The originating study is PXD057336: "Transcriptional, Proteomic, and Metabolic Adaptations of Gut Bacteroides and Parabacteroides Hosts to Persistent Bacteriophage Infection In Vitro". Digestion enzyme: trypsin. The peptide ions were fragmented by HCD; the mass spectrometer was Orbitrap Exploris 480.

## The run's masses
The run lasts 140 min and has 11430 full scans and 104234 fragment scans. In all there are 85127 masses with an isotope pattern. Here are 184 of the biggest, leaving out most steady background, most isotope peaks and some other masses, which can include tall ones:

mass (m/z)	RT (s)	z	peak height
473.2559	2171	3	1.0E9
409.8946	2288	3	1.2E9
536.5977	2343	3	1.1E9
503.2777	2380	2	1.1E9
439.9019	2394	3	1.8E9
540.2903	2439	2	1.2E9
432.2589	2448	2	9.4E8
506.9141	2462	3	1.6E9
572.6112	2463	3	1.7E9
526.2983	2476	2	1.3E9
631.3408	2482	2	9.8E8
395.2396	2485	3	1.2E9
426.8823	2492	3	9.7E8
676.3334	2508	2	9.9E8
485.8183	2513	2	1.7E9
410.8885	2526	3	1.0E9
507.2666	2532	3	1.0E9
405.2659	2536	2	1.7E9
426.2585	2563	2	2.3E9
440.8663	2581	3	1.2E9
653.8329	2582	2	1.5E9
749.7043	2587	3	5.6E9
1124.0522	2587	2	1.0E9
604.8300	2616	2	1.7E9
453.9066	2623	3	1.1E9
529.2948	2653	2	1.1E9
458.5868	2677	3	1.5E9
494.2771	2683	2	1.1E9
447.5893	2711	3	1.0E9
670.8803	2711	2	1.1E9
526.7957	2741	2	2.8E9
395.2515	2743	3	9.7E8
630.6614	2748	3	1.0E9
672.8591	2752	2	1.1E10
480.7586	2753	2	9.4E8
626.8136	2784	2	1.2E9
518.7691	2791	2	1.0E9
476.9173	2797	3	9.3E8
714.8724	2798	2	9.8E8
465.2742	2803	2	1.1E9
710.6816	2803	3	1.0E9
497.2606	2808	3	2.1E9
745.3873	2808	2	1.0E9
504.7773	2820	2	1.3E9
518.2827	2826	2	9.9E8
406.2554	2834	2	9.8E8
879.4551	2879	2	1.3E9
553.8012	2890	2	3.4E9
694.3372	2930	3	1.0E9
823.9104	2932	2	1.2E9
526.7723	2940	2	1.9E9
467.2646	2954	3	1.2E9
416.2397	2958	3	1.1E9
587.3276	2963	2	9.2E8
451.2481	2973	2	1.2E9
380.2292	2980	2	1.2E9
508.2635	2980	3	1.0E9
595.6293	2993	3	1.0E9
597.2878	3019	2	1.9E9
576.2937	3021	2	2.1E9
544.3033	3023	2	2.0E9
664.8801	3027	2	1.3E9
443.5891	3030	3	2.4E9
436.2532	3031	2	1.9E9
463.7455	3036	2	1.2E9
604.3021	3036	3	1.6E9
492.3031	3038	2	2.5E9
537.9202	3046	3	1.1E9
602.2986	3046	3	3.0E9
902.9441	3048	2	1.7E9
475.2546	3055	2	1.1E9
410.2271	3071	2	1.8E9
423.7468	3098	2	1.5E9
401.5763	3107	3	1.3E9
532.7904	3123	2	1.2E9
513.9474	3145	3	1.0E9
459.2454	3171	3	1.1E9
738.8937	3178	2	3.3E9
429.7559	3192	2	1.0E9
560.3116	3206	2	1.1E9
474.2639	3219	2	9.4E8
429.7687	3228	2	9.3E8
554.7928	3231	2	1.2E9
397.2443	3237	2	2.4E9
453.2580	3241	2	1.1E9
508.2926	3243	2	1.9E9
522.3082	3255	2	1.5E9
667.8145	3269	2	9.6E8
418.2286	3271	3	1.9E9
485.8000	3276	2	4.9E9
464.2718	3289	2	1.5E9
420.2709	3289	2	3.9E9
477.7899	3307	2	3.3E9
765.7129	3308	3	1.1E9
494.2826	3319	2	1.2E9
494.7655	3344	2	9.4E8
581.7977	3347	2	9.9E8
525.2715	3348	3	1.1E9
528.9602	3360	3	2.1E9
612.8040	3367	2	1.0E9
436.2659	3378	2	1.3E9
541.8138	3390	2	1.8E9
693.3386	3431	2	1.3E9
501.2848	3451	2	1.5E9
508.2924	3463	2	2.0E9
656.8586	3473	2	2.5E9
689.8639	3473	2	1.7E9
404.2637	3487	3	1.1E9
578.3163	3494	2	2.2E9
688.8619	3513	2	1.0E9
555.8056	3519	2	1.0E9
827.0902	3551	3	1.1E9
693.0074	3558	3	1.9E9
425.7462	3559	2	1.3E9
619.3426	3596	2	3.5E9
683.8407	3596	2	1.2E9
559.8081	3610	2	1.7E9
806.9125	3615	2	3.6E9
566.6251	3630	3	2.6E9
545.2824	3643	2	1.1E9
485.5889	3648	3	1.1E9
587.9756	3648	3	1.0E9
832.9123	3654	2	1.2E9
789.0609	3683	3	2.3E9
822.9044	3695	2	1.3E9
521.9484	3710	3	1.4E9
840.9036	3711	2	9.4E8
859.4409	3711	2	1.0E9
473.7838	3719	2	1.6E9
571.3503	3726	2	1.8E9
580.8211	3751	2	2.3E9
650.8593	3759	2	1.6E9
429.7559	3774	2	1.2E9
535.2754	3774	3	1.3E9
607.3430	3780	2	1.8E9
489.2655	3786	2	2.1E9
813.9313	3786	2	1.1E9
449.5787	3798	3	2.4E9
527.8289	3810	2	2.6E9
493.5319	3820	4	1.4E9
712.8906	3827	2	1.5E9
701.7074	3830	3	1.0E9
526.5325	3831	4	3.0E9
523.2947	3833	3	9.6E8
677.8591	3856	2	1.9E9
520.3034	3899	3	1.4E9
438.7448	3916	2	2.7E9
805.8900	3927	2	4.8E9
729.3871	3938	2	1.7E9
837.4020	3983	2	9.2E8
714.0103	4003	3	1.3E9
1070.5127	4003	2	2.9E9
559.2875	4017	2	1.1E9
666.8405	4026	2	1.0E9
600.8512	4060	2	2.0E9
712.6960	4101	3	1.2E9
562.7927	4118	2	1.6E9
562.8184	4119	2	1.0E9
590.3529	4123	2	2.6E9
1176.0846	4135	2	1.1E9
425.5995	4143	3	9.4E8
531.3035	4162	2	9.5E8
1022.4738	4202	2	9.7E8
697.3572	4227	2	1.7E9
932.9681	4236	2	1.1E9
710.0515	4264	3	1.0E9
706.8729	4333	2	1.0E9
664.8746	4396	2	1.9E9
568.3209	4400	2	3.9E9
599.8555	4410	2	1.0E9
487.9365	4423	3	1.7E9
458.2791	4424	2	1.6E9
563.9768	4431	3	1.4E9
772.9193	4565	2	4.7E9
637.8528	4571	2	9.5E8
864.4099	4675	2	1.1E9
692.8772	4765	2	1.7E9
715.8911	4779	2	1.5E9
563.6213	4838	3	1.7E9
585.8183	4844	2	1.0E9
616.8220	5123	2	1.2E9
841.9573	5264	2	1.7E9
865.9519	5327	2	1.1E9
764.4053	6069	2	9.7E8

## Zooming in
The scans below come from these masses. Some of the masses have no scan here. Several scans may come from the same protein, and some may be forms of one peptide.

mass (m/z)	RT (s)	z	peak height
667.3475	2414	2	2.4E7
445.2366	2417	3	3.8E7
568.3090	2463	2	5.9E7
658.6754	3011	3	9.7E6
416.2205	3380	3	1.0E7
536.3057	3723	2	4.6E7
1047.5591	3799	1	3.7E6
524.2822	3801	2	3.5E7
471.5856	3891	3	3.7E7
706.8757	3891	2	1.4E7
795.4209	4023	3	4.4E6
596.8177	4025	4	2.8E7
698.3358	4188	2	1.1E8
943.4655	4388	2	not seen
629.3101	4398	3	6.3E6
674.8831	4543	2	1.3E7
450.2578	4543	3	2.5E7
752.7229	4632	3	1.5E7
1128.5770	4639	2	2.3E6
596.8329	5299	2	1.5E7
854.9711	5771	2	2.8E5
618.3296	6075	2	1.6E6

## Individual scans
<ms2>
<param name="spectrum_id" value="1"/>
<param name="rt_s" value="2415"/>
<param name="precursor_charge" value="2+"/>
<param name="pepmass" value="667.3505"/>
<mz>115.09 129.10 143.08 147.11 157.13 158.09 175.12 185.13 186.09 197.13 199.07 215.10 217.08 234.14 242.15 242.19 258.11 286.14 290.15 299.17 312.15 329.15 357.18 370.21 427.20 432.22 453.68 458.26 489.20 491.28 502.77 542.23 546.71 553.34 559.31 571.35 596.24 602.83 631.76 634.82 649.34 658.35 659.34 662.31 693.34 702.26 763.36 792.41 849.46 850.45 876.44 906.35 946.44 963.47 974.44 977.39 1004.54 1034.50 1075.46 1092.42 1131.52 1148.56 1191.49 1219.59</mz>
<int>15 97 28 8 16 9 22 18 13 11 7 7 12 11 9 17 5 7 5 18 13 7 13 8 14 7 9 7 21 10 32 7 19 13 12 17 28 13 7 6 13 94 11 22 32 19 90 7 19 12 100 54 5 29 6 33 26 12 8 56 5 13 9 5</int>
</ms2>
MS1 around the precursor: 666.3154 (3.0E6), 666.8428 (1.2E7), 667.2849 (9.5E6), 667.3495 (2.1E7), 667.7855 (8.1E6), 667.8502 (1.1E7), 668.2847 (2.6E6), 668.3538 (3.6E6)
Peak labels:
ion	m/z
y1 +R	175.12
y3 +QE	432.22
y5 +TE	662.31
y6 +T	763.36
y7 +L	876.44
y8 +K	1004.54
y8^2	502.77
y9^2 +L	559.31
y10^2 +S	602.83
b2 +ES	217.08
b4 +LK	458.26
b5 +L	571.35
y1-NH3	158.09
b2-H2O	199.07
b3-H2O	312.15
b5-H2O	553.34
p-H2O^2	658.35
Peptide candidates:
  ESLKLTTEQER (confident, 99%)
Likely co-fragmented peptide: AAVDAGFC(cam)DHDR, 2+, precursor 667.28. Ions: b2 143.08, b3 242.15, y2 290.15, b4 357.18, y3 427.20, y4 542.23, y5 702.26, y7 906.35, y8 977.39, y9 1092.42, y10 1191.49

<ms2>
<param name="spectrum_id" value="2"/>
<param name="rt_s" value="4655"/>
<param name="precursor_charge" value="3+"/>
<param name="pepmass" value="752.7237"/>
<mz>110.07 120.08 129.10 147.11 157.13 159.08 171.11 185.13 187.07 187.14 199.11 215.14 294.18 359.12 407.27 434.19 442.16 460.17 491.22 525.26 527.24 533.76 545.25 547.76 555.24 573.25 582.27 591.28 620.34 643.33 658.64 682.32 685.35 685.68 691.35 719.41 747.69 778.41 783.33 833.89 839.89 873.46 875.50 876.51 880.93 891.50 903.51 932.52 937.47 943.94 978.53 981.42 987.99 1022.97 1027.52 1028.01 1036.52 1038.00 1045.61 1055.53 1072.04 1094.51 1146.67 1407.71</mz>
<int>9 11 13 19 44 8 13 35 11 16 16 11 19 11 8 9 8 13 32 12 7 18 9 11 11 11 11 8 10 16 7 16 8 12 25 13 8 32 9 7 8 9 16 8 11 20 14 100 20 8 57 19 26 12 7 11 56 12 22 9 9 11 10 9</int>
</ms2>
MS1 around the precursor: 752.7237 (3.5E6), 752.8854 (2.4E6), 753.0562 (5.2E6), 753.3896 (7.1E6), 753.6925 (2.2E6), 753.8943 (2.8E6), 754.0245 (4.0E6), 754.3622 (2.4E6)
Peak labels:
ion	m/z
y1 +K	147.11
y2 +F	294.18
y3 +L	407.27
y6 +NQE	778.41
y7 +L	891.50
y8 +S	978.53
y12	1407.71
y15^2 +SEH	880.93
y16^2 +L	937.47
y17^2 +T	987.99
y18^2 +P	1036.52
y18^3	691.35
y19^2 +A	1072.04
b2 +IA	185.13
b19^2	1055.53
y1-H2O	129.10
y18-H2O^2	1027.52
y18-NH3^2	1028.01
a2	157.13
Imm-H	110.07
Imm-F	120.08
Peptide candidates:
  IAPTLSEHSDNISLNQELFK (confident, 99%)
Likely co-fragmented peptide: GEGDTIGGVVTC(cam)VIK, 2+, precursor 752.89. Ions: b2 187.07, b4 359.12, b5 460.17, b6 573.25, y5 620.34, y6 719.41, y8 875.50, y9 932.52, y10 1045.61

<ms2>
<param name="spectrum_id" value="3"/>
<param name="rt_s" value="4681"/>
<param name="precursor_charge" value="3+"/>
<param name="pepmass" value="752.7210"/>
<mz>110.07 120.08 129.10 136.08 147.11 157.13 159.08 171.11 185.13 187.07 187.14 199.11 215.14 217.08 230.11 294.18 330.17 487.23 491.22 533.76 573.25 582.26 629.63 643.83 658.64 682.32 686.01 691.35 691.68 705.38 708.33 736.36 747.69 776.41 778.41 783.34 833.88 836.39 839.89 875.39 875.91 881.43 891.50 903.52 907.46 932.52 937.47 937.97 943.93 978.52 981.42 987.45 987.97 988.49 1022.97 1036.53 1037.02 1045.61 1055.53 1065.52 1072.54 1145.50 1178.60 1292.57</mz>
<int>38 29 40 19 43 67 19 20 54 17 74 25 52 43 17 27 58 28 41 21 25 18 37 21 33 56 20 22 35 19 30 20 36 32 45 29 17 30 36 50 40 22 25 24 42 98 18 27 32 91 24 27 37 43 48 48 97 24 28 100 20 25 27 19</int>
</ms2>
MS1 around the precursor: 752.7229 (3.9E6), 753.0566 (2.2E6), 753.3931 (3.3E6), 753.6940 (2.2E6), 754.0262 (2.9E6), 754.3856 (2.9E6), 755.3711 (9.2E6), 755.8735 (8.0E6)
Same precursor as scan 2 and at about the same time. The peaks in common include that scan's y1, y2, y6, y7, y8, y16^2, y18^2 and y18^3.
Peak labels:
ion	m/z
y1 +K	147.11
y2 +F	294.18
y6	778.41
y7 +L	891.50
y8 +S	978.52
y16^2	937.47
y18^2 +PT	1036.53
y18^3	691.35
b2 +IA	185.13
b19^2	1055.53
y1-H2O	129.10
a2	157.13
internal LSE	330.17
Imm-H	110.07
Imm-F	120.08
y18^3+i	691.68
y16^2+i	937.97
y18^2+i	1037.02
Peptide candidates:
  IAPTLSEHSDNISLNQELFK (probable, 90%)
Likely co-fragmented peptide: TLASHALC(cam)IFGDHQDVMSTR, 3+, precursor 753.69. Ions: b2 215.14, y6 708.33, y7 836.39, y10 1145.50, y11 1292.57

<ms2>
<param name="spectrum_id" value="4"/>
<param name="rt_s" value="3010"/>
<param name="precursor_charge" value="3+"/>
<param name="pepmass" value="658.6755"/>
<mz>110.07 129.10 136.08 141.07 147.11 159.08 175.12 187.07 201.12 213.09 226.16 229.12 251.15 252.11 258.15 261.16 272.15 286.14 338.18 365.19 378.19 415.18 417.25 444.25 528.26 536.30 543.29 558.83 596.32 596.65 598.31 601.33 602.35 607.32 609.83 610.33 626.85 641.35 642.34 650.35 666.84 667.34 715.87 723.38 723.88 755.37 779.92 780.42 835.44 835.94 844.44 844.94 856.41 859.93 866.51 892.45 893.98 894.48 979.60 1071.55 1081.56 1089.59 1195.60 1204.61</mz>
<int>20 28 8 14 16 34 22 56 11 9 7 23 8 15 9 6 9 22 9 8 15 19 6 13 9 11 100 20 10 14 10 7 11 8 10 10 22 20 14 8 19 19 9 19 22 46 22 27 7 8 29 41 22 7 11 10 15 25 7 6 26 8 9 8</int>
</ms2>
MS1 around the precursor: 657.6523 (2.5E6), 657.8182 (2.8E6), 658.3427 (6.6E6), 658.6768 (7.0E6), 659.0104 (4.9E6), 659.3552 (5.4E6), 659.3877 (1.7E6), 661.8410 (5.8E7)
Peak labels:
ion	m/z
y1 +R	175.12
y5	543.29
y5^2	272.15
y7 +PD	755.37
y7^2	378.19
y8 +T	856.41
y10 +PK	1081.56
y11 +N	1195.60
y11^2	598.31
y12^2 +H	666.84
y13^2 +I	723.38
y14^2 +I	779.92
y15^2 +E	844.44
y16^2 +V	893.98
y16^3	596.32
b2 +GE	187.07
b3 +V	286.14
b4 +E	415.18
b5 +I	528.26
b6 +I	641.35
b8 +HN	892.45
b11^2 +PKT	609.83
b13^2 +PD	715.87
y15-H2O^2	835.44
a2	159.08
a3	258.15
internal EV-CO	201.12
internal PD	213.09
internal PK	226.16
internal EV	229.12
internal IH	251.15
internal HN	252.11
internal IHN	365.19
Imm-H	110.07
y16^3+i	596.65
b11^2+i	610.33
y12^2+i	667.34
y13^2+i	723.88
y14^2+i	780.42
y15-H2O^2+i	835.94
y15^2+i	844.94
y16^2+i	894.48
Peptide candidates:
  GEVEIIHNPKTPDPVGDR picked at isotope +1 (confident, 99%)

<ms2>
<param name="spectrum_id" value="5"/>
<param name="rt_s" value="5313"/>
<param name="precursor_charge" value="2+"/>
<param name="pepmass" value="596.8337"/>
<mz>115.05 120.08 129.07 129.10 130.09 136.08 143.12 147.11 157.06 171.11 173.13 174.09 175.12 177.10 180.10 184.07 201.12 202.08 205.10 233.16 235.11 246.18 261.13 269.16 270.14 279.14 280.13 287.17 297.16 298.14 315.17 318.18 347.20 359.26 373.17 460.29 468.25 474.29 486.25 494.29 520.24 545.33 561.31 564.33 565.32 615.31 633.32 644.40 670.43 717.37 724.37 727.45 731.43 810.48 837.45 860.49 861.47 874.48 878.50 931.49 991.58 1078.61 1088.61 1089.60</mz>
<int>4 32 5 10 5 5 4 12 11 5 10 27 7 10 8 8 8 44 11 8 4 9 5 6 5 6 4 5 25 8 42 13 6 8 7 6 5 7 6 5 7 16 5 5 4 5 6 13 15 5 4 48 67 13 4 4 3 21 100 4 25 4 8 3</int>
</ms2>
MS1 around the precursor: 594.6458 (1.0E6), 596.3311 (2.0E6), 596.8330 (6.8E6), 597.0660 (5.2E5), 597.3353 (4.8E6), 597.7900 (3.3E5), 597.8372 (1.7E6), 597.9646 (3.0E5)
Peak labels:
ion	m/z
y1 +K	147.11
y2 +V	246.18
y3 +I	359.26
y4 +D	474.29
y5 +A	545.33
y6 +V	644.40
y7 +S	731.43
y8 +F	878.50
y9 +L	991.58
y10 +S	1078.61
b2 +NS	202.08
b3 +L	315.17
y1-H2O	129.10
y1-NH3	130.09
y8-H2O	860.49
y8-NH3	861.47
b2-H2O	184.07
b3-H2O	297.16
b3-NH3	298.14
a2	174.09
a3	287.17
internal VA-CO	143.12
internal VA	171.11
internal SL-CO	173.13
internal SL	201.12
internal FS	235.11
internal SVAD	373.17
Imm-F	120.08
Peptide candidates:
  NSLFSVADIVK (confident, 99%)
Likely co-fragmented peptide: GFIM(ox)GPILATR, 2+, precursor 596.33. Ions: y1 175.12, b2 205.10, b3 318.18, y3 347.20, y4 460.29, y6 670.43, y7 727.45, y8 874.48

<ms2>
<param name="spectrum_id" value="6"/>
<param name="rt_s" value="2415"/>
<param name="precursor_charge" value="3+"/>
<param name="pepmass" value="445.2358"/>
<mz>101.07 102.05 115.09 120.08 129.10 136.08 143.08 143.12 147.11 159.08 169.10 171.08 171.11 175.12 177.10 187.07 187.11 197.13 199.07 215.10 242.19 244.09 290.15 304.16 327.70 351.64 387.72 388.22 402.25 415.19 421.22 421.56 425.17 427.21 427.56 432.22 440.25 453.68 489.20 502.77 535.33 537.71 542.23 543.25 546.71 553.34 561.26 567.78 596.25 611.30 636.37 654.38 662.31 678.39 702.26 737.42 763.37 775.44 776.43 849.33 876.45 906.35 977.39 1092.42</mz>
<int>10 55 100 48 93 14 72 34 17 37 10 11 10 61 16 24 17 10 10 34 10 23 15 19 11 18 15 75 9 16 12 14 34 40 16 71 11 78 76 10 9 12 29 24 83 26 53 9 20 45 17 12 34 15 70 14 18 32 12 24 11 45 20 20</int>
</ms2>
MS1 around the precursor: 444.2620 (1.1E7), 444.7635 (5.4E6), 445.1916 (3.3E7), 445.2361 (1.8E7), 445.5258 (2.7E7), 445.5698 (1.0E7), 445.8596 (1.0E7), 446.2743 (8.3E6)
The same neutral mass as scan 1, at another charge and at about the same time. Shared peaks include scan 1's y1, y3, y5, y6, y7 and y8^2.
Peak labels:
ion	m/z
y1 +R	175.12
y2 +E	304.16
y3 +Q	432.22
y4 +E	561.26
y5 +T	662.31
y6 +T	763.37
y7 +L	876.45
y8^2 +K	502.77
y3-NH3	415.19
y4-H2O	543.25
b2-H2O	199.07
b4-H2O	440.25
b5-H2O	553.34
b6-H2O	654.38
b6-H2O^2	327.70
a1	102.05
Imm-Q	101.07
Peptide candidates:
  ESLKLTTEQER (confident, 99%)
Likely co-fragmented peptide: AAVDAGFC(cam)DHDR, 3+, precursor 445.19. Ions: b2 143.08, y2 290.15, y4 542.23, y5 702.26, y6 849.33, y7 906.35, y8 977.39, y9 1092.42

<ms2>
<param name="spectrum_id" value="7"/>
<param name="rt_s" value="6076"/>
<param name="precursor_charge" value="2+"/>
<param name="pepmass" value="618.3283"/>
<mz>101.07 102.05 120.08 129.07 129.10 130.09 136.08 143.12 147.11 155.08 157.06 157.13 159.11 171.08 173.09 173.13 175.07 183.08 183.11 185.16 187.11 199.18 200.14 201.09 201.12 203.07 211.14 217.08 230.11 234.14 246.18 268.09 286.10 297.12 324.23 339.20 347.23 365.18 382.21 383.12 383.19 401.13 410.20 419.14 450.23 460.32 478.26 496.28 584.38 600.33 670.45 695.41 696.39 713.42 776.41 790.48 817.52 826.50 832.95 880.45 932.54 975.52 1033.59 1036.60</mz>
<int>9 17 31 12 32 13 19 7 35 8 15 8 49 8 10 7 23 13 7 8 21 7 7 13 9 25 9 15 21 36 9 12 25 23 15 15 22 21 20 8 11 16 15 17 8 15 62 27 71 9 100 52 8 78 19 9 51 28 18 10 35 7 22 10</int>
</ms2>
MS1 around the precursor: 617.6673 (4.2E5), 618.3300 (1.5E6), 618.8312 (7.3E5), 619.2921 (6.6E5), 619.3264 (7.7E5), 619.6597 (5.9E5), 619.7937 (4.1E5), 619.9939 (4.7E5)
Peak labels:
ion	m/z
y1 +K	147.11
y2 +S	234.14
y3 +L	347.23
y6 +PLL	670.45
y7 +F	817.52
y8 +D	932.54
y9 +T	1033.59
b2 +N(deam)S	203.07
b4 +TD	419.14
y1-H2O	129.10
y1-NH3	130.09
b3-H2O	286.10
b4-H2O	401.13
a2	175.07
internal PLL	324.23
Imm-F	120.08
Peptide candidates:
  N(deam)STDFPLLLSK (confident, 98%)

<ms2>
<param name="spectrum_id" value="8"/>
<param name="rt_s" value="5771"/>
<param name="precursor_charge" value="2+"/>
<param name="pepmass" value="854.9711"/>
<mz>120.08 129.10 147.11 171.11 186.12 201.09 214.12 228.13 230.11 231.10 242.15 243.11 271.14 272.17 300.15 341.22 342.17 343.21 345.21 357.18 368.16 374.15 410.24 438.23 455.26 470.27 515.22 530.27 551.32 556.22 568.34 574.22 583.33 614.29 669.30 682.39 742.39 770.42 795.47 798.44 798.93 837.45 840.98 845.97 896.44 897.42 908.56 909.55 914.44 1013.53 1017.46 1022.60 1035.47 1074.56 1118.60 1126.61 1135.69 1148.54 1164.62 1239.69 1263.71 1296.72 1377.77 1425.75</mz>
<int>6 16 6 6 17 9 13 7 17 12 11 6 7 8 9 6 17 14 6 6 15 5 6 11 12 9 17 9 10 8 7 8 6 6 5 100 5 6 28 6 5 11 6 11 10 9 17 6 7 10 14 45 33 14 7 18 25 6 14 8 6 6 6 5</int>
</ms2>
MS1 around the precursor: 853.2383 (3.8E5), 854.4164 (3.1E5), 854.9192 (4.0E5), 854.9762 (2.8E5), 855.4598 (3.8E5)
Peak labels:
ion	m/z
y2 +PR	272.17
y3 +A	343.21
y6 +PEI	682.39
y7 +I	795.47
y8 +L	908.56
y9 +N	1022.60
y10 +L	1135.69
b2 +EA	201.09
p-H2O^2	845.97
internal LNL	341.22
Peptide candidates:
  EAMNKLNLIPEIAPR (confident, 99%)

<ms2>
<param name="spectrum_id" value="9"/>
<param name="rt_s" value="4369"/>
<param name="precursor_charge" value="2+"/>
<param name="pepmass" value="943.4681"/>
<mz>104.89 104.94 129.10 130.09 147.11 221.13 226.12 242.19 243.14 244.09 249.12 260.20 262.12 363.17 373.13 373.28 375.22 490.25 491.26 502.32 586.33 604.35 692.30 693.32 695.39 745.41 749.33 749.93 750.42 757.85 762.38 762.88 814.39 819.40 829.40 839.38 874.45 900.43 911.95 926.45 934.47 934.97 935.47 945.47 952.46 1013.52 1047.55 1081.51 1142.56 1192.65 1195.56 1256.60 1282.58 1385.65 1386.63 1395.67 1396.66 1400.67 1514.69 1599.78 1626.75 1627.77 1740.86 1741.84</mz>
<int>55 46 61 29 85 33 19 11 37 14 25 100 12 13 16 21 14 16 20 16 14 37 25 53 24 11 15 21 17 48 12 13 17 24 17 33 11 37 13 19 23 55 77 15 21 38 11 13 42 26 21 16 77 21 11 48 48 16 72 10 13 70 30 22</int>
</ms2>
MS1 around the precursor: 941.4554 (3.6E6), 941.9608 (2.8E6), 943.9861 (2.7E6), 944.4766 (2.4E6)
Peak labels:
ion	m/z
y1 +K	147.11
y2 +L	260.20
y3 +D	375.22
y4 +D	490.25
y6 +SD	692.30
y7 +F	839.38
y8 +I	952.46
y9 +E	1081.51
y10 +N	1195.56
y11 +S	1282.58
y12 +I	1395.67
y13^2 +K	762.38
y14^2 +N	819.40
b2 +TF	249.12
b3 +N	363.17
b4 +K	491.26
b5 +I	604.35
b8 +SNE	934.47
b9 +I	1047.55
b12 +FSD	1396.66
y1-H2O	129.10
y1-NH3	130.09
y2-H2O	242.19
b5-H2O	586.33
a2	221.13
internal NK	243.14
internal NE	244.09
internal FN	262.12
y13^2+i	762.88
Peptide candidates:
  TFNKISNEIFSDDDLK (possible, 45%)
  TFNKLSNEIFSDDDLK (possible, 45%)
These differ only by I and L, which have the same mass.
Likely co-fragmented peptide: SWDRVNAALENEEIIK, 2+, precursor 943.98. Ions: y3 373.28, y4 502.32, y6 745.41, b7 829.40, y7 874.45, b8 900.43, b9 1013.52, b10 1142.56, b11 1256.60, b12 1385.65, b13 1514.69, b14 1627.77, b15 1740.86

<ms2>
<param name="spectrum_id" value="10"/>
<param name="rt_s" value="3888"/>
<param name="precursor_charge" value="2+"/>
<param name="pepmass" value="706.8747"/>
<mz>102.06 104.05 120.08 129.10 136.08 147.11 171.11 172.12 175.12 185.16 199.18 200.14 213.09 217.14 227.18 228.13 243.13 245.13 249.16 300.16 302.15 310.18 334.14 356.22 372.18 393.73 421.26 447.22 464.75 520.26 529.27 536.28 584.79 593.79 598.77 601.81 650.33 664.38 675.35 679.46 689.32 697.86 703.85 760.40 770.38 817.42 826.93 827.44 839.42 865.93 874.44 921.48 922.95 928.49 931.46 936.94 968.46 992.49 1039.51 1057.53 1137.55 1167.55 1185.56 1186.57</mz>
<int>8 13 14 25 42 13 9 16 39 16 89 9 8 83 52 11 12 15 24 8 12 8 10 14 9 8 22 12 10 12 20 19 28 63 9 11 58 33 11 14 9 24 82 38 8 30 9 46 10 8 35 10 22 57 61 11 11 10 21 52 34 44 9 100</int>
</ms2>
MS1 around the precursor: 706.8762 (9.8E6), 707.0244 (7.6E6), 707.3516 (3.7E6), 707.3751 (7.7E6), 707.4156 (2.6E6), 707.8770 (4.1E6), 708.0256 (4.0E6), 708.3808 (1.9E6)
Peak labels:
ion	m/z
y1 +R	175.12
y3 +FV	421.26
y4 +D	536.28
y5 +K	664.38
y6 +Y	827.44
y7 +T	928.49
y7^2	464.75
y8 +E	1057.53
y8^2	529.27
y9 +E	1186.57
y9^2	593.79
y10^2 +L	650.33
b2 +LL	227.18
b3 +E	356.22
b8	992.49
y8-H2O^2	520.26
y9-H2O^2	584.79
a2	199.18
p-H2O^2	697.86
internal LE	243.13
internal LEE	372.18
Imm-E	102.06
Imm-F	120.08
Imm-Y	136.08
Peptide candidates:
  LLEETYKDFVR (confident, 99%)
Likely co-fragmented peptide: MIGAAETELADYK, 2+, precursor 706.34. Ions: y1 147.11, b2 245.13, b3 302.15, y2 310.18, y7 839.42, y8 968.46, y11 1167.55

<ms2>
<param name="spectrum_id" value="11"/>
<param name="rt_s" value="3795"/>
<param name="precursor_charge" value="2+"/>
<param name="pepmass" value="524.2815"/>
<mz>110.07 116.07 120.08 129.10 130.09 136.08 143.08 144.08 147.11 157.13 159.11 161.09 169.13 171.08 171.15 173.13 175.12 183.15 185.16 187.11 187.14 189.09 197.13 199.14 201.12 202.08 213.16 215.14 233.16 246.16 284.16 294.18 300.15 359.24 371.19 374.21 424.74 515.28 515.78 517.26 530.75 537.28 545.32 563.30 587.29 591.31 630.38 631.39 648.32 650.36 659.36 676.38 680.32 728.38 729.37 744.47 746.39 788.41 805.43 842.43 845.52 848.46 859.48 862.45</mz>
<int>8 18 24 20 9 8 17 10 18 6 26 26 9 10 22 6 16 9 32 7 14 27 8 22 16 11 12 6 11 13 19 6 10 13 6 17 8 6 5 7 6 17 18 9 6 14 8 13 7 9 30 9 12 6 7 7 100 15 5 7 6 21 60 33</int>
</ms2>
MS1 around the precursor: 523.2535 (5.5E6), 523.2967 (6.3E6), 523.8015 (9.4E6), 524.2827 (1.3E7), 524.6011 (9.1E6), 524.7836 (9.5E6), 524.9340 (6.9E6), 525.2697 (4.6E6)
Peak labels:
ion	m/z
y1 +R	175.12
y2 +A	246.16
y3 +I	359.24
y4 +W	545.32
y5 +N	659.36
y6 +S	746.39
y7 +L	859.48
b2 +ST	189.09
y6-H2O	728.38
y6-NH3	729.37
b2-H2O	171.08
b3-H2O	284.16
b4-H2O	371.19
a2	161.09
p-H2O^2	515.28
Peptide candidates:
  STLSNWIAR (confident, 99%)
Likely co-fragmented peptide: SVGEIMSIGR, 2+, precursor 524.78. Ions: b2 187.11, y5 563.30, y6 676.38, y7 805.43, y8 862.45

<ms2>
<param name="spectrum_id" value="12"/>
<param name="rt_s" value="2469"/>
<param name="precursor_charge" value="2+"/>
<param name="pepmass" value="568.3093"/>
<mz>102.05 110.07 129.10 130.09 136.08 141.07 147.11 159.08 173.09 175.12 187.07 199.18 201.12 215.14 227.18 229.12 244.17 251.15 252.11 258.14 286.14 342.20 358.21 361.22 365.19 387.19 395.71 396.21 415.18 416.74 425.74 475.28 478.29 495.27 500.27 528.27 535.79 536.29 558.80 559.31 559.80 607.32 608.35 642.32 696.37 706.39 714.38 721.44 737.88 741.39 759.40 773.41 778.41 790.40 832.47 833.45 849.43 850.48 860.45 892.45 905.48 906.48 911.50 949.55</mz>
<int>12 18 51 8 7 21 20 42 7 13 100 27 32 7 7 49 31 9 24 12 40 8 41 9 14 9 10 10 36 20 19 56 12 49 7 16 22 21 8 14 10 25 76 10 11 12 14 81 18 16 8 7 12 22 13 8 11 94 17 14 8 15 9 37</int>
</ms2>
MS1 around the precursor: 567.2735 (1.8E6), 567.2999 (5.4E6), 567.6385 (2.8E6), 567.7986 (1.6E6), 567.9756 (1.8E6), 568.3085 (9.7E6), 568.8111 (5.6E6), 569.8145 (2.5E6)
Peak labels:
ion	m/z
y1 +K	147.11
y2 +P	244.17
y3 +N	358.21
y4 +H	495.27
y5 +I	608.35
y6 +I	721.44
y6^2	361.22
y7 +E	850.48
y7^2	425.74
y8 +V	949.55
y8^2	475.28
b2 +GE	187.07
b3 +V	286.14
b4 +E	415.18
b5 +I	528.27
b7 +IH	778.41
b8 +N	892.45
y1-H2O	129.10
y1-NH3	130.09
y7-H2O	832.47
y7-NH3	833.45
y7-H2O^2	416.74
a2	159.08
a3	258.14
a4	387.19
a5	500.27
p-H2O^2	559.31
p-NH3^2	559.80
internal II-CO	199.18
internal EV-CO	201.12
internal II	227.18
internal EV	229.12
internal IH	251.15
internal HN	252.11
internal VEI	342.20
internal IHN	365.19
Imm-E	102.05
Imm-H	110.07
Peptide candidates:
  GEVEIIHNPK (confident, 99%)

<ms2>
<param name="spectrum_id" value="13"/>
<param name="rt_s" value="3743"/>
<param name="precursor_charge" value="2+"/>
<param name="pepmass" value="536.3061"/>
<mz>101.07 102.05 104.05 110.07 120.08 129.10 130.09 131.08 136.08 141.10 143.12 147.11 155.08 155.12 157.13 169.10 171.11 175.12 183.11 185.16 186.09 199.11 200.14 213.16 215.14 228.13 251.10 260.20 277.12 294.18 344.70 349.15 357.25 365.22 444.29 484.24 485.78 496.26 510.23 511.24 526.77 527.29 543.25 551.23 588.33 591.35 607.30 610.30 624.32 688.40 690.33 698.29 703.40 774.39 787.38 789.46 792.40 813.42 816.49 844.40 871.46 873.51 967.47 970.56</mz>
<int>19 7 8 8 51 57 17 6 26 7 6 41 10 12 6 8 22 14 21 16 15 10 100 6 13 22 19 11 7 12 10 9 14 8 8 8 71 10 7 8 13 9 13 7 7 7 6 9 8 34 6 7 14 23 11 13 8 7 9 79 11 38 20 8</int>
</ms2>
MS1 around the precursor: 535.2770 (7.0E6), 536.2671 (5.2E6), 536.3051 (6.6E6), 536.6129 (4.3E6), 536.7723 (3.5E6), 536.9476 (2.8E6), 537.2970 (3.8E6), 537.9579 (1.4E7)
Peak labels:
ion	m/z
y1 +K	147.11
y2 +I	260.20
y6	703.40
y7 +L	816.49
y8 +G	873.51
y9 +P	970.56
y9^2	485.78
b2 +TP	199.11
y1-H2O	129.10
y1-NH3	130.09
a2	171.11
a3	228.13
Imm-E	102.05
Peptide candidates:
  TPGLNELSIK (confident, 99%)
Likely co-fragmented peptide: NLGYQMAFK, 2+, precursor 536.27. Ions: y2 294.18, y3 365.22, y4 496.26, y5 624.32, y6 787.38, y7 844.40

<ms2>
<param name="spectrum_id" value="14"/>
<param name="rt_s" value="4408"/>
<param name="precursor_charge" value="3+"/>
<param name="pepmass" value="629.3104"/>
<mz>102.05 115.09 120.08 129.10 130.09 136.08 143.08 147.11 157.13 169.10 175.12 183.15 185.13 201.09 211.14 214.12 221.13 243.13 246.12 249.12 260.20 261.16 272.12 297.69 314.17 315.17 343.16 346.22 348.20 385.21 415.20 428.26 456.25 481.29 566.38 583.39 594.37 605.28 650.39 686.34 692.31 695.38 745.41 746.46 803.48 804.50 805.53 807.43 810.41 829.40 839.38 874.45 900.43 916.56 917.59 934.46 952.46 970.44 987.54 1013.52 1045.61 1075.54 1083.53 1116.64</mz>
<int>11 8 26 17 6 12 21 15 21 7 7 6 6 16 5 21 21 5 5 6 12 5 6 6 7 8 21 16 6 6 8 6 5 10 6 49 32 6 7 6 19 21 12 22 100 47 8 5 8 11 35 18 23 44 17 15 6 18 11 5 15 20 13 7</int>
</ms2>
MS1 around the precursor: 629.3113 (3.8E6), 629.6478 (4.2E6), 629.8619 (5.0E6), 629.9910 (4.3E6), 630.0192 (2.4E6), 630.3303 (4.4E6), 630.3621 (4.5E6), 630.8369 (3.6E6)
Peak labels:
ion	m/z
y1 +K	147.11
y2 +L	260.20
y5 +DDD	605.28
y6 +S	692.31
y7 +F	839.38
y8 +I	952.46
b2 +TF	249.12
b8	934.46
y1-H2O	129.10
y1-NH3	130.09
a2	221.13
Imm-E	102.05
Imm-F	120.08
Peptide candidates:
  TFNKISNEIFSDDDLK (possible, 45%)
  TFNKLSNEIFSDDDLK (possible, 45%)
These differ only by I and L, which have the same mass.
Likely co-fragmented peptide: AAAELGYPVIVR, 2+, precursor 629.86. Ions: b2 143.08, y1 175.12, b3 214.12, b4 343.16, b5 456.25, y5 583.39, y6 746.46, y7 803.48, y8 916.56, y9 1045.61, y10 1116.64

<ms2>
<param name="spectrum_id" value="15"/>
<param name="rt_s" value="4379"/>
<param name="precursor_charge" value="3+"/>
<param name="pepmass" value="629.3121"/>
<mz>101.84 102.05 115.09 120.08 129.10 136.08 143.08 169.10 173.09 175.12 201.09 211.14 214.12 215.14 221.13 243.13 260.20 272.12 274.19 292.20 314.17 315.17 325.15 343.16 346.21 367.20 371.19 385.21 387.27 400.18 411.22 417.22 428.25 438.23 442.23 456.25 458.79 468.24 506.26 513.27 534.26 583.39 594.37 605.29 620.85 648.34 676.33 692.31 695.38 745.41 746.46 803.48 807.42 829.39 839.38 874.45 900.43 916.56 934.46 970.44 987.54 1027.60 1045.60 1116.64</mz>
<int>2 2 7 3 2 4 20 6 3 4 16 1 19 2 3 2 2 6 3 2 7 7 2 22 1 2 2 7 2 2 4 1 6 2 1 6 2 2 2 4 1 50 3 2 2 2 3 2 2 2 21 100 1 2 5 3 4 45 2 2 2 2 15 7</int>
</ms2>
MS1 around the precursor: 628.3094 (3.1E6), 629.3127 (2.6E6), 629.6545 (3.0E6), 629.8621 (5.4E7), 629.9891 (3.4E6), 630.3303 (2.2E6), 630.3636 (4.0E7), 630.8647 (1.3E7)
Peak labels:
ion	m/z
y2 +LK	260.20
y6	692.31
y7 +F	839.38
b8	934.46
y1-H2O	129.10
a2	221.13
Imm-E	102.05
Imm-F	120.08
Peptide candidates:
  TFNKISNEIFSDDDLK (possible, 45%)
  TFNKLSNEIFSDDDLK (possible, 45%)
These differ only by I and L, which have the same mass.
Likely co-fragmented peptide: AAAELGYPVIVR, 2+, precursor 629.86. Ions: b2 143.08, y1 175.12, b3 214.12, y2 274.19, b4 343.16, y3 387.27, b5 456.25, b6 513.27, y5 583.39, b7 676.33, y6 746.46, y7 803.48, y8 916.56, y9 1045.60, y10 1116.64

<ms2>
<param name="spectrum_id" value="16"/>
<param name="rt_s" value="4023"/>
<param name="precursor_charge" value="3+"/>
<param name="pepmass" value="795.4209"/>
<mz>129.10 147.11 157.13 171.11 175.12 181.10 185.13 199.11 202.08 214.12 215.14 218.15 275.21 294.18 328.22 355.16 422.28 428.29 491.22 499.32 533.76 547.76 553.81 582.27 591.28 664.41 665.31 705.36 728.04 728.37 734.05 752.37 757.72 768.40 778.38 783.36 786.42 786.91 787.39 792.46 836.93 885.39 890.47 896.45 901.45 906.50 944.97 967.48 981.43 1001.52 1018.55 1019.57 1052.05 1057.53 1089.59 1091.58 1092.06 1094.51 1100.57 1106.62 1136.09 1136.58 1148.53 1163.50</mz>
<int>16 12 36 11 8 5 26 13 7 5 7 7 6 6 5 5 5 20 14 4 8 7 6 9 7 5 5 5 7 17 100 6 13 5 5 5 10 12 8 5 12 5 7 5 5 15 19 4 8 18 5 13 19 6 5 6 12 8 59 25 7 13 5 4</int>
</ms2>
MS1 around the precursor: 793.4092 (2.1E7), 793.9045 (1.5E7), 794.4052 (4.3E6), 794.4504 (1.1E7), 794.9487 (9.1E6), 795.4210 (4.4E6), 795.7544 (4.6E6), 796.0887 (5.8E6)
Against scan 2, this peptide measures about 128.09 Da heavier. The peaks in common include that scan's b2 and y1. Shifted by that mass, divided by the ion's charge: that scan's y2 to 422.28 (y3 here), y6 to 906.50 (y7 here), y8 to 1106.62 (y9 here), y15^2 to 944.97 (y16^2 here), y16^2 to 1001.52 (y17^2 here).
Peak labels:
ion	m/z
y1 +K	147.11
y2 +K	275.21
y3 +F	422.28
y5 +EL	664.41
y6 +Q	792.46
y7 +N	906.50
y9 +SL	1106.62
y9^2	553.81
y13^2	768.40
y14^2 +H	836.93
y15^2 +E	901.45
y16^2 +S	944.97
y17^2 +L	1001.52
y18^2 +T	1052.05
y19^2 +P	1100.57
y19^3	734.05
y20^2 +A	1136.09
y20^3	757.72
b2 +IA	185.13
y1-H2O	129.10
y9-NH3	1089.59
y19-NH3^2	1092.06
b11-NH3	1148.53
a2	157.13
internal PT-CO	171.11
internal PT-H2O	181.10
internal PT	199.11
internal TL	215.14
Peptide candidates:
  IAPTLSEHSDNISLNQELFKK (confident, 99%)

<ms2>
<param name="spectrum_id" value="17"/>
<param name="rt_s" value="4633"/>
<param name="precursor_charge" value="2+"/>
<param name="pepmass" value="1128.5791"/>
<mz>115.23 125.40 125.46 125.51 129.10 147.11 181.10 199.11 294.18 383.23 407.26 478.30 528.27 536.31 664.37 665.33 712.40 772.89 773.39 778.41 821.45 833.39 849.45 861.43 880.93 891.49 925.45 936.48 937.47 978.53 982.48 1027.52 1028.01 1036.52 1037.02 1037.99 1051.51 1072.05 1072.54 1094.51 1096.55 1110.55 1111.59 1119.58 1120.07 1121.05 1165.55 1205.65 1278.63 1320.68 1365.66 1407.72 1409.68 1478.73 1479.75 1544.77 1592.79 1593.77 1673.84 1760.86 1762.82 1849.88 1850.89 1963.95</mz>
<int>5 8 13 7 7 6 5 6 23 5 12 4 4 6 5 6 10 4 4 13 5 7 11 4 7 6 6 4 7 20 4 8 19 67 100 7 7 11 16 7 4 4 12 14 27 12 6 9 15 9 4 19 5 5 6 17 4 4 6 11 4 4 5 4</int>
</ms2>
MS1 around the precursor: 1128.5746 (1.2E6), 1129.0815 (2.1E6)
The same neutral mass as scan 3, in a different charge state. Shared peaks include scan 3's y1, y2, y6, y7, y8, y16^2 and y18^2.
Peak labels:
ion	m/z
y1 +K	147.11
y2 +F	294.18
y3 +L	407.26
y4 +E	536.31
y5 +Q	664.37
y6 +N	778.41
y7 +L	891.49
y8 +S	978.53
y10 +NI	1205.65
y11 +D	1320.68
y12 +S	1407.72
y13 +H	1544.77
y13^2	772.89
y14 +E	1673.84
y15 +S	1760.86
y15^2	880.93
y16^2 +L	937.47
y18^2 +PT	1036.52
y19^2 +A	1072.05
b4	383.23
b7 +LSE	712.40
b8 +H	849.45
b9 +S	936.48
b10 +D	1051.51
b11 +N	1165.55
b12 +I	1278.63
b13 +S	1365.66
b14 +L	1478.73
b15 +N	1592.79
b17 +QE	1849.88
b17^2	925.45
y1-H2O	129.10
y18-H2O^2	1027.52
y18-NH3^2	1028.01
b5-H2O	478.30
a8	821.45
p-H2O^2	1119.58
p-NH3^2	1120.07
internal PT-H2O	181.10
internal PT	199.11
internal PTLSE	528.27
internal PTLSEH	665.33
y13^2+i	773.39
y18^2+i	1037.02
y19^2+i	1072.54
b14+i	1479.75
b17+i	1850.89
Peptide candidates:
  IAPTLSEHSDNISLNQELFK (confident, 99%)

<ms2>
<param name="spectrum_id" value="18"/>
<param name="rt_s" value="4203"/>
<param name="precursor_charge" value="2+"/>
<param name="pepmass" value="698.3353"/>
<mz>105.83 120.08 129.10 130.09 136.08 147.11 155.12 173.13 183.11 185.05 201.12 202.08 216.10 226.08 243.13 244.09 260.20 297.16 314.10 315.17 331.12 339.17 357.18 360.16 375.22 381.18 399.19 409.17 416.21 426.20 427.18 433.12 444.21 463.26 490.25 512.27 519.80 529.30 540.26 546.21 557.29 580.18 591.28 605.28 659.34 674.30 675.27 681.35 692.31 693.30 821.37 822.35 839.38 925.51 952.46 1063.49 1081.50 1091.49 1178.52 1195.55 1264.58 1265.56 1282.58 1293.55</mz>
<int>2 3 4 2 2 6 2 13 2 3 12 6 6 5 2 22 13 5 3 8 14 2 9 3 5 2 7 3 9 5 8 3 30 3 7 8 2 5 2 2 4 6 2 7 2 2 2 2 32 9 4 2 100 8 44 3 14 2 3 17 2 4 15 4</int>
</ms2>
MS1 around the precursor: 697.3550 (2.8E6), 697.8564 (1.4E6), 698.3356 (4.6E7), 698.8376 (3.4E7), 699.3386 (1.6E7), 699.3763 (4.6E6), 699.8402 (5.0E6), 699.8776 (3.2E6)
Peak labels:
ion	m/z
y1 +K	147.11
y2 +L	260.20
y3 +D	375.22
y4 +D	490.25
y5 +D	605.28
y6 +S	692.31
y7 +F	839.38
y8 +I	952.46
y9 +E	1081.50
y10 +N	1195.55
y11 +S	1282.58
b2 +IS	201.12
b3 +N	315.17
b4 +E	444.21
b5 +I	557.29
y1-H2O	129.10
y1-NH3	130.09
y6-H2O	674.30
y7-H2O	821.37
y7-NH3	822.35
y9-H2O	1063.49
y10-NH3	1178.52
y11-H2O	1264.58
y11-NH3	1265.56
b2-H2O	183.11
b3-H2O	297.16
b4-H2O	426.20
b4-NH3	427.18
b5-NH3	540.26
a2	173.13
a4	416.21
a5	529.30
internal SN	202.08
internal NE-CO	216.10
internal NE-H2O	226.08
internal EI	243.13
internal NE	244.09
internal SNE	331.12
internal NEI-H2O	339.17
internal NEI	357.18
internal SDDD	433.12
Imm-F	120.08
Peptide candidates:
  ISNEIFSDDDLK (possible, 50%)
  LSNEIFSDDDLK (possible, 50%)
These differ only by I and L, which have the same mass.

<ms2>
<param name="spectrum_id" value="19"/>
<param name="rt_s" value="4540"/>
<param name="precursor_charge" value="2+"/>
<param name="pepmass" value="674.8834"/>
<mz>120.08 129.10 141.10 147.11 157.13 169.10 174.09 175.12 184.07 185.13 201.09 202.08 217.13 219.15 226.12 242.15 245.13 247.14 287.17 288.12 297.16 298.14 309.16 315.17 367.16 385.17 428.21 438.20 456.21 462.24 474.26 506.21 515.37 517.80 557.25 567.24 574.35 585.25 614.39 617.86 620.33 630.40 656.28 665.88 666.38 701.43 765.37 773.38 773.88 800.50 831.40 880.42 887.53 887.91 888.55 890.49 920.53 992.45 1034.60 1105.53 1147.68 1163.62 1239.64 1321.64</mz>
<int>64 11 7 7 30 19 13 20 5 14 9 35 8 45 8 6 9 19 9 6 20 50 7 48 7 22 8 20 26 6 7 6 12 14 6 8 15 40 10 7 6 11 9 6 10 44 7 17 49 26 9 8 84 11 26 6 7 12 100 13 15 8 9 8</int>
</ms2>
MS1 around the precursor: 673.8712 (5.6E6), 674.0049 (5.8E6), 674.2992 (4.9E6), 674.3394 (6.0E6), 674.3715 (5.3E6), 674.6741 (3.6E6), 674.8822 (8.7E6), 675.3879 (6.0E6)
Against scan 5, the neutral mass is about 156.10 Da heavier. Shared peaks include that scan's b2 and b3. Shifted by that mass: scan 5's y3 to 515.37 (y4 here), y5 to 701.43 (y6 here), y6 to 800.50 (y7 here), y7 to 887.53 (y8 here), y8 to 1034.60 (y9 here).
Peak labels:
ion	m/z
y1 +R	175.12
y4 +IVK	515.37
y6 +AD	701.43
y7 +V	800.50
y8 +S	887.53
y9 +F	1034.60
y9^2	517.80
y10 +L	1147.68
y10^2	574.35
y11^2 +S	617.86
b2 +NS	202.08
b3 +L	315.17
b4 +F	462.24
b2-H2O	184.07
b3-H2O	297.16
b3-NH3	298.14
a2	174.09
a3	287.17
p-H2O^2	665.88
p-NH3^2	666.38
Imm-F	120.08
Peptide candidates:
  NSLFSVADIVKR (confident, 99%)

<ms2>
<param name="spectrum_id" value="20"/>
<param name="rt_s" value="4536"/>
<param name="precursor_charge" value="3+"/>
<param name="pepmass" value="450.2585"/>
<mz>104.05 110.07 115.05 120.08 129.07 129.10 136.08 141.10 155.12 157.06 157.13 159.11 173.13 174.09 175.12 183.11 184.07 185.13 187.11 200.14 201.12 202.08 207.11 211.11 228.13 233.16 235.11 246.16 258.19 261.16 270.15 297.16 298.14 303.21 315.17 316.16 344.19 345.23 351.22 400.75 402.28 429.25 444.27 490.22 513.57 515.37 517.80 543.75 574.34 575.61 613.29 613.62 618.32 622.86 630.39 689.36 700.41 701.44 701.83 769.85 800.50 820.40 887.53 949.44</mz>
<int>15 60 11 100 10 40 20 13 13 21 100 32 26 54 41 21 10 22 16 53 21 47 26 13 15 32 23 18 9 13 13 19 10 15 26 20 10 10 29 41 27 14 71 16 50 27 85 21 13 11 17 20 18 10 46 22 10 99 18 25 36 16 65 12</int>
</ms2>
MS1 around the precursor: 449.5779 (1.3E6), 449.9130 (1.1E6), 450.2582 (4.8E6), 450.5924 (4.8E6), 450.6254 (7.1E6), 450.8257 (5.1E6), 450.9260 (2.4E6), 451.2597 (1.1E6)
The same neutral mass as scan 19, in a different charge state and at about the same time. The peaks in common include that scan's b2, b3, y1, y4, y7, y8, y9^2 and y10^2.
Peak labels:
ion	m/z
y1 +R	175.12
y2 +K	303.21
y3 +V	402.28
y4 +I	515.37
y4^2	258.19
y5 +D	630.39
y6^2 +A	351.22
y7 +V	800.50
y7^2	400.75
y8 +S	887.53
y8^2	444.27
y9^2 +F	517.80
y10^2 +L	574.34
b2 +NS	202.08
b3 +L	315.17
b2-H2O	184.07
b3-H2O	297.16
b3-NH3	298.14
a2	174.09
internal SV-CO	159.11
internal SL-CO	173.13
internal SL-H2O	183.11
internal SV	187.11
internal SL	201.12
internal FS-CO	207.11
internal LF-CO	233.16
internal FS	235.11
internal LF	261.16
Imm-F	120.08
Peptide candidates:
  NSLFSVADIVKR (confident, 99%)
Likely co-fragmented peptide: ALNLDAIHDTVHEMAKDEAR, 5+, precursor 450.62. Ions: b2 185.13, y2 246.16, y5 618.32, y6 689.36, y7 820.40, y8 949.44

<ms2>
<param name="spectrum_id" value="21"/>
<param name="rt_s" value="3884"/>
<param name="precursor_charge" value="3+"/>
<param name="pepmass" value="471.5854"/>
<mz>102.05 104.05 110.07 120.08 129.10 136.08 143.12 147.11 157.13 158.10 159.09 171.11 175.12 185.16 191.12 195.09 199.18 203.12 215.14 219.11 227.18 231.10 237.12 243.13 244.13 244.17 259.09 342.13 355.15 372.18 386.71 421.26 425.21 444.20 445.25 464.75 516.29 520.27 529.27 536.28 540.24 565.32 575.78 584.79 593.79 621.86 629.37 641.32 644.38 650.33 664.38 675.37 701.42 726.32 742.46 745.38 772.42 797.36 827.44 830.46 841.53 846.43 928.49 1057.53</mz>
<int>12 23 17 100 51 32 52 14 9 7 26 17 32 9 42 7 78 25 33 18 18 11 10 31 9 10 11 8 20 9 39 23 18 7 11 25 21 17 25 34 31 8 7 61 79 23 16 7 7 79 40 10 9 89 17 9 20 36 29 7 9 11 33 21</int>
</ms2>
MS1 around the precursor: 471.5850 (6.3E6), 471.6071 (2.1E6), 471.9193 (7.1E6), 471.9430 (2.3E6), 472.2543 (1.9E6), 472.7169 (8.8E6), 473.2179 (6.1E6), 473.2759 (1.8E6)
The same neutral mass as scan 10, in a different charge state and at about the same time. Recurring here: that scan's y5, y6, y7, y7^2, y8, y8^2, y9^2 and y10^2.
Peak labels:
ion	m/z
y1 +R	175.12
y3 +FV	421.26
y4 +D	536.28
y5 +K	664.38
y6 +Y	827.44
y7 +T	928.49
y7^2	464.75
y8 +E	1057.53
y8^2	529.27
y9^2 +E	593.79
y10^2 +L	650.33
b2 +LL	227.18
y8-H2O^2	520.27
y9-H2O^2	584.79
y10-H2O^2	641.32
a2	199.18
internal LE-CO	215.14
internal ET	231.10
internal LE	243.13
internal EE	259.09
internal LEE	372.18
Imm-E	102.05
Imm-F	120.08
Imm-Y	136.08
Peptide candidates:
  LLEETYKDFVR (confident, 99%)

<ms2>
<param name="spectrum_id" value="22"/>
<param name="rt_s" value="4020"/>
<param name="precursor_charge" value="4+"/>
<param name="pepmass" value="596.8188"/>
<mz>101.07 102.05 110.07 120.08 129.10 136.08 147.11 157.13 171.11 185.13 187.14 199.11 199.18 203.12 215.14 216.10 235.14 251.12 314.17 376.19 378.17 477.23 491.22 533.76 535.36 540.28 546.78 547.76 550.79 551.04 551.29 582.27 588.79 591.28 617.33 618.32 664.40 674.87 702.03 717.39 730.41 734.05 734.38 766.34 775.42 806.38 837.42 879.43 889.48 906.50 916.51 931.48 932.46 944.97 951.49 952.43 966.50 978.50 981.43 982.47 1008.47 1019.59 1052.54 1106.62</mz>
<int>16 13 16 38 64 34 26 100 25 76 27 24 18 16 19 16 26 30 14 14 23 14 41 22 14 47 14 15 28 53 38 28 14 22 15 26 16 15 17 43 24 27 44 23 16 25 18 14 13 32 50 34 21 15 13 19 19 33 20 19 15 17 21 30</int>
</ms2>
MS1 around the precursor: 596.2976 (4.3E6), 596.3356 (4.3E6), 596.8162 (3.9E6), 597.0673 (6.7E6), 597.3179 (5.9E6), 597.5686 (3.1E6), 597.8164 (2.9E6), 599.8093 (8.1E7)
Same neutral mass as scan 16, in a different charge state and at about the same time. Recurring here: that scan's b2, y1, y5, y7, y9, y16^2 and y19^3.
Peak labels:
ion	m/z
y1 +K	147.11
y4 +LFK	535.36
y5 +E	664.40
y7 +NQ	906.50
y8 +L	1019.59
y9 +S	1106.62
y16^2	944.97
y19^3 +PTL	734.05
y19^4	550.79
b2 +IA	185.13
y1-H2O	129.10
y7-NH3	889.48
a2	157.13
Imm-Q	101.07
Imm-E	102.05
Imm-H	110.07
Imm-F	120.08
y19^4+i	551.04
y19^4+2i	551.29
y19^3+i	734.38
Peptide candidates:
  IAPTLSEHSDNISLNQELFKK (probable, 90%)
Likely co-fragmented peptide: VYDVVISDGAR, 2+, precursor 597.31. Ions: b3 378.17, y6 618.32, y7 717.39, y9 931.48

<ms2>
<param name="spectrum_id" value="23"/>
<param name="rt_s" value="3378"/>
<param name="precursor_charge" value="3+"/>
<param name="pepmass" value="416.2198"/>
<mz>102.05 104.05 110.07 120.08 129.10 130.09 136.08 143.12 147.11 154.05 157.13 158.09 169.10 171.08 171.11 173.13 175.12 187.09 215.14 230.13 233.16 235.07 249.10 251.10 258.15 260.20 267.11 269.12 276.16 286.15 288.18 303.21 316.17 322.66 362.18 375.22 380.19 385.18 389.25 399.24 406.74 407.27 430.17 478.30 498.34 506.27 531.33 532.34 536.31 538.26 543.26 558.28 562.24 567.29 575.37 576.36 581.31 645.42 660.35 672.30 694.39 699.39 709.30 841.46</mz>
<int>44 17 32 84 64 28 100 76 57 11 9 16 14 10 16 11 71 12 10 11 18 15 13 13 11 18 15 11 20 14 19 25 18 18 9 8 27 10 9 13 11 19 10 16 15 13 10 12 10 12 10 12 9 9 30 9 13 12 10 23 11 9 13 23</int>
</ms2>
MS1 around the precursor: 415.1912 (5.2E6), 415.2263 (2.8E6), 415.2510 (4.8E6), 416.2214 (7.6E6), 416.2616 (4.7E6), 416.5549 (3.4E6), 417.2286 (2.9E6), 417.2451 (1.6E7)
Peak labels:
ion	m/z
y1 +K	147.11
y2 +L	260.20
y3 +F	407.27
y4 +A	478.30
y5^2 +P	288.18
y9^2	567.29
b3 +LEH	380.19
b4 +Y	543.26
b5 +E	672.30
b6^2 +P	385.18
y1-H2O	129.10
y1-NH3	130.09
y9-H2O^2	558.28
b3-H2O	362.18
a2	215.14
internal PAF	316.17
internal EHY	430.17
Imm-E	102.05
Imm-H	110.07
Imm-F	120.08
Imm-Y	136.08
Peptide candidates:
  LEHYEPAFLK (confident, 99%)

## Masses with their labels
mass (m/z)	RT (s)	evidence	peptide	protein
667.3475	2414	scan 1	ESLKLTTEQER	Peptidyl-dipeptidase dcp (A0A6N2V416)
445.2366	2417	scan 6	ESLKLTTEQER	Peptidyl-dipeptidase dcp (A0A6N2V416)
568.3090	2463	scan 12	GEVEIIHNPK	Transcriptional regulator (A0A3E4KUV3)
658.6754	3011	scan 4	GEVEIIHNPKTPDPVGDR picked at isotope +1	Transcriptional regulator (A0A3E4KUV3)
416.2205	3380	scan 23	LEHYEPAFLK	Peptidyl-dipeptidase dcp (A0A6N2V416)
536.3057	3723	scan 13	TPGLNELSIK	Peptidyl-dipeptidase dcp (A0A6N2V416)
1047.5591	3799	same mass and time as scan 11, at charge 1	STLSNWIAR	Transcriptional regulator (A0A3E4KUV3)
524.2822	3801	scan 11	STLSNWIAR	Transcriptional regulator (A0A3E4KUV3)
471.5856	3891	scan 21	LLEETYKDFVR	Peptidyl-dipeptidase dcp (A0A6N2V416)
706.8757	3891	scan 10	LLEETYKDFVR	Peptidyl-dipeptidase dcp (A0A6N2V416)
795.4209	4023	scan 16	IAPTLSEHSDNISLNQELFKK	Peptidyl-dipeptidase dcp (A0A6N2V416)
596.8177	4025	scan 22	IAPTLSEHSDNISLNQELFKK	Peptidyl-dipeptidase dcp (A0A6N2V416)
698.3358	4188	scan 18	ISNEIFSDDDLK (I or L uncertain)	ftsA
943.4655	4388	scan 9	TFNKISNEIFSDDDLK (I or L uncertain)	ftsA
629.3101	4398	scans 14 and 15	TFNKISNEIFSDDDLK (I or L uncertain)	ftsA
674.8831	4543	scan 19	NSLFSVADIVKR	Transcriptional regulator (A0A3E4KUV3)
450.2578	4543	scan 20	NSLFSVADIVKR	Transcriptional regulator (A0A3E4KUV3)
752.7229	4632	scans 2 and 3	IAPTLSEHSDNISLNQELFK	Peptidyl-dipeptidase dcp (A0A6N2V416)
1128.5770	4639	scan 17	IAPTLSEHSDNISLNQELFK	Peptidyl-dipeptidase dcp (A0A6N2V416)
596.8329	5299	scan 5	NSLFSVADIVK	Transcriptional regulator (A0A3E4KUV3)
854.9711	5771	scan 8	EAMNKLNLIPEIAPR	a variant or close relative of Peptidyl-dipeptidase dcp (A0A6N2V416)
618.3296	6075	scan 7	N(deam)STDFPLLLSK	Transcriptional regulator (A0A3E4KUV3)

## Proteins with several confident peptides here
- Scans 1, 2, 3, 6, 8, 10, 13, 16, 17, 21, 22 and 23: 7 peptides of Peptidyl-dipeptidase dcp (dcp_1, A0A6N2V416, Bacteroides intestinalis) or of its close relatives.
- Scans 4, 5, 7, 11, 12, 19 and 20: 6 peptides of Transcriptional regulator (DWZ32_10035, A0A3E4KUV3, Bacteroides intestinalis). These scans cover residues 6-17, 39-58 and 88-105 of its 240 residues.
- Scans 9, 14, 15 and 18: 2 peptides of Cell division protein FtsA (ftsA, A0A3E4KPU9, Bacteroides intestinalis). These scans cover residues 459-474 of its 474 residues.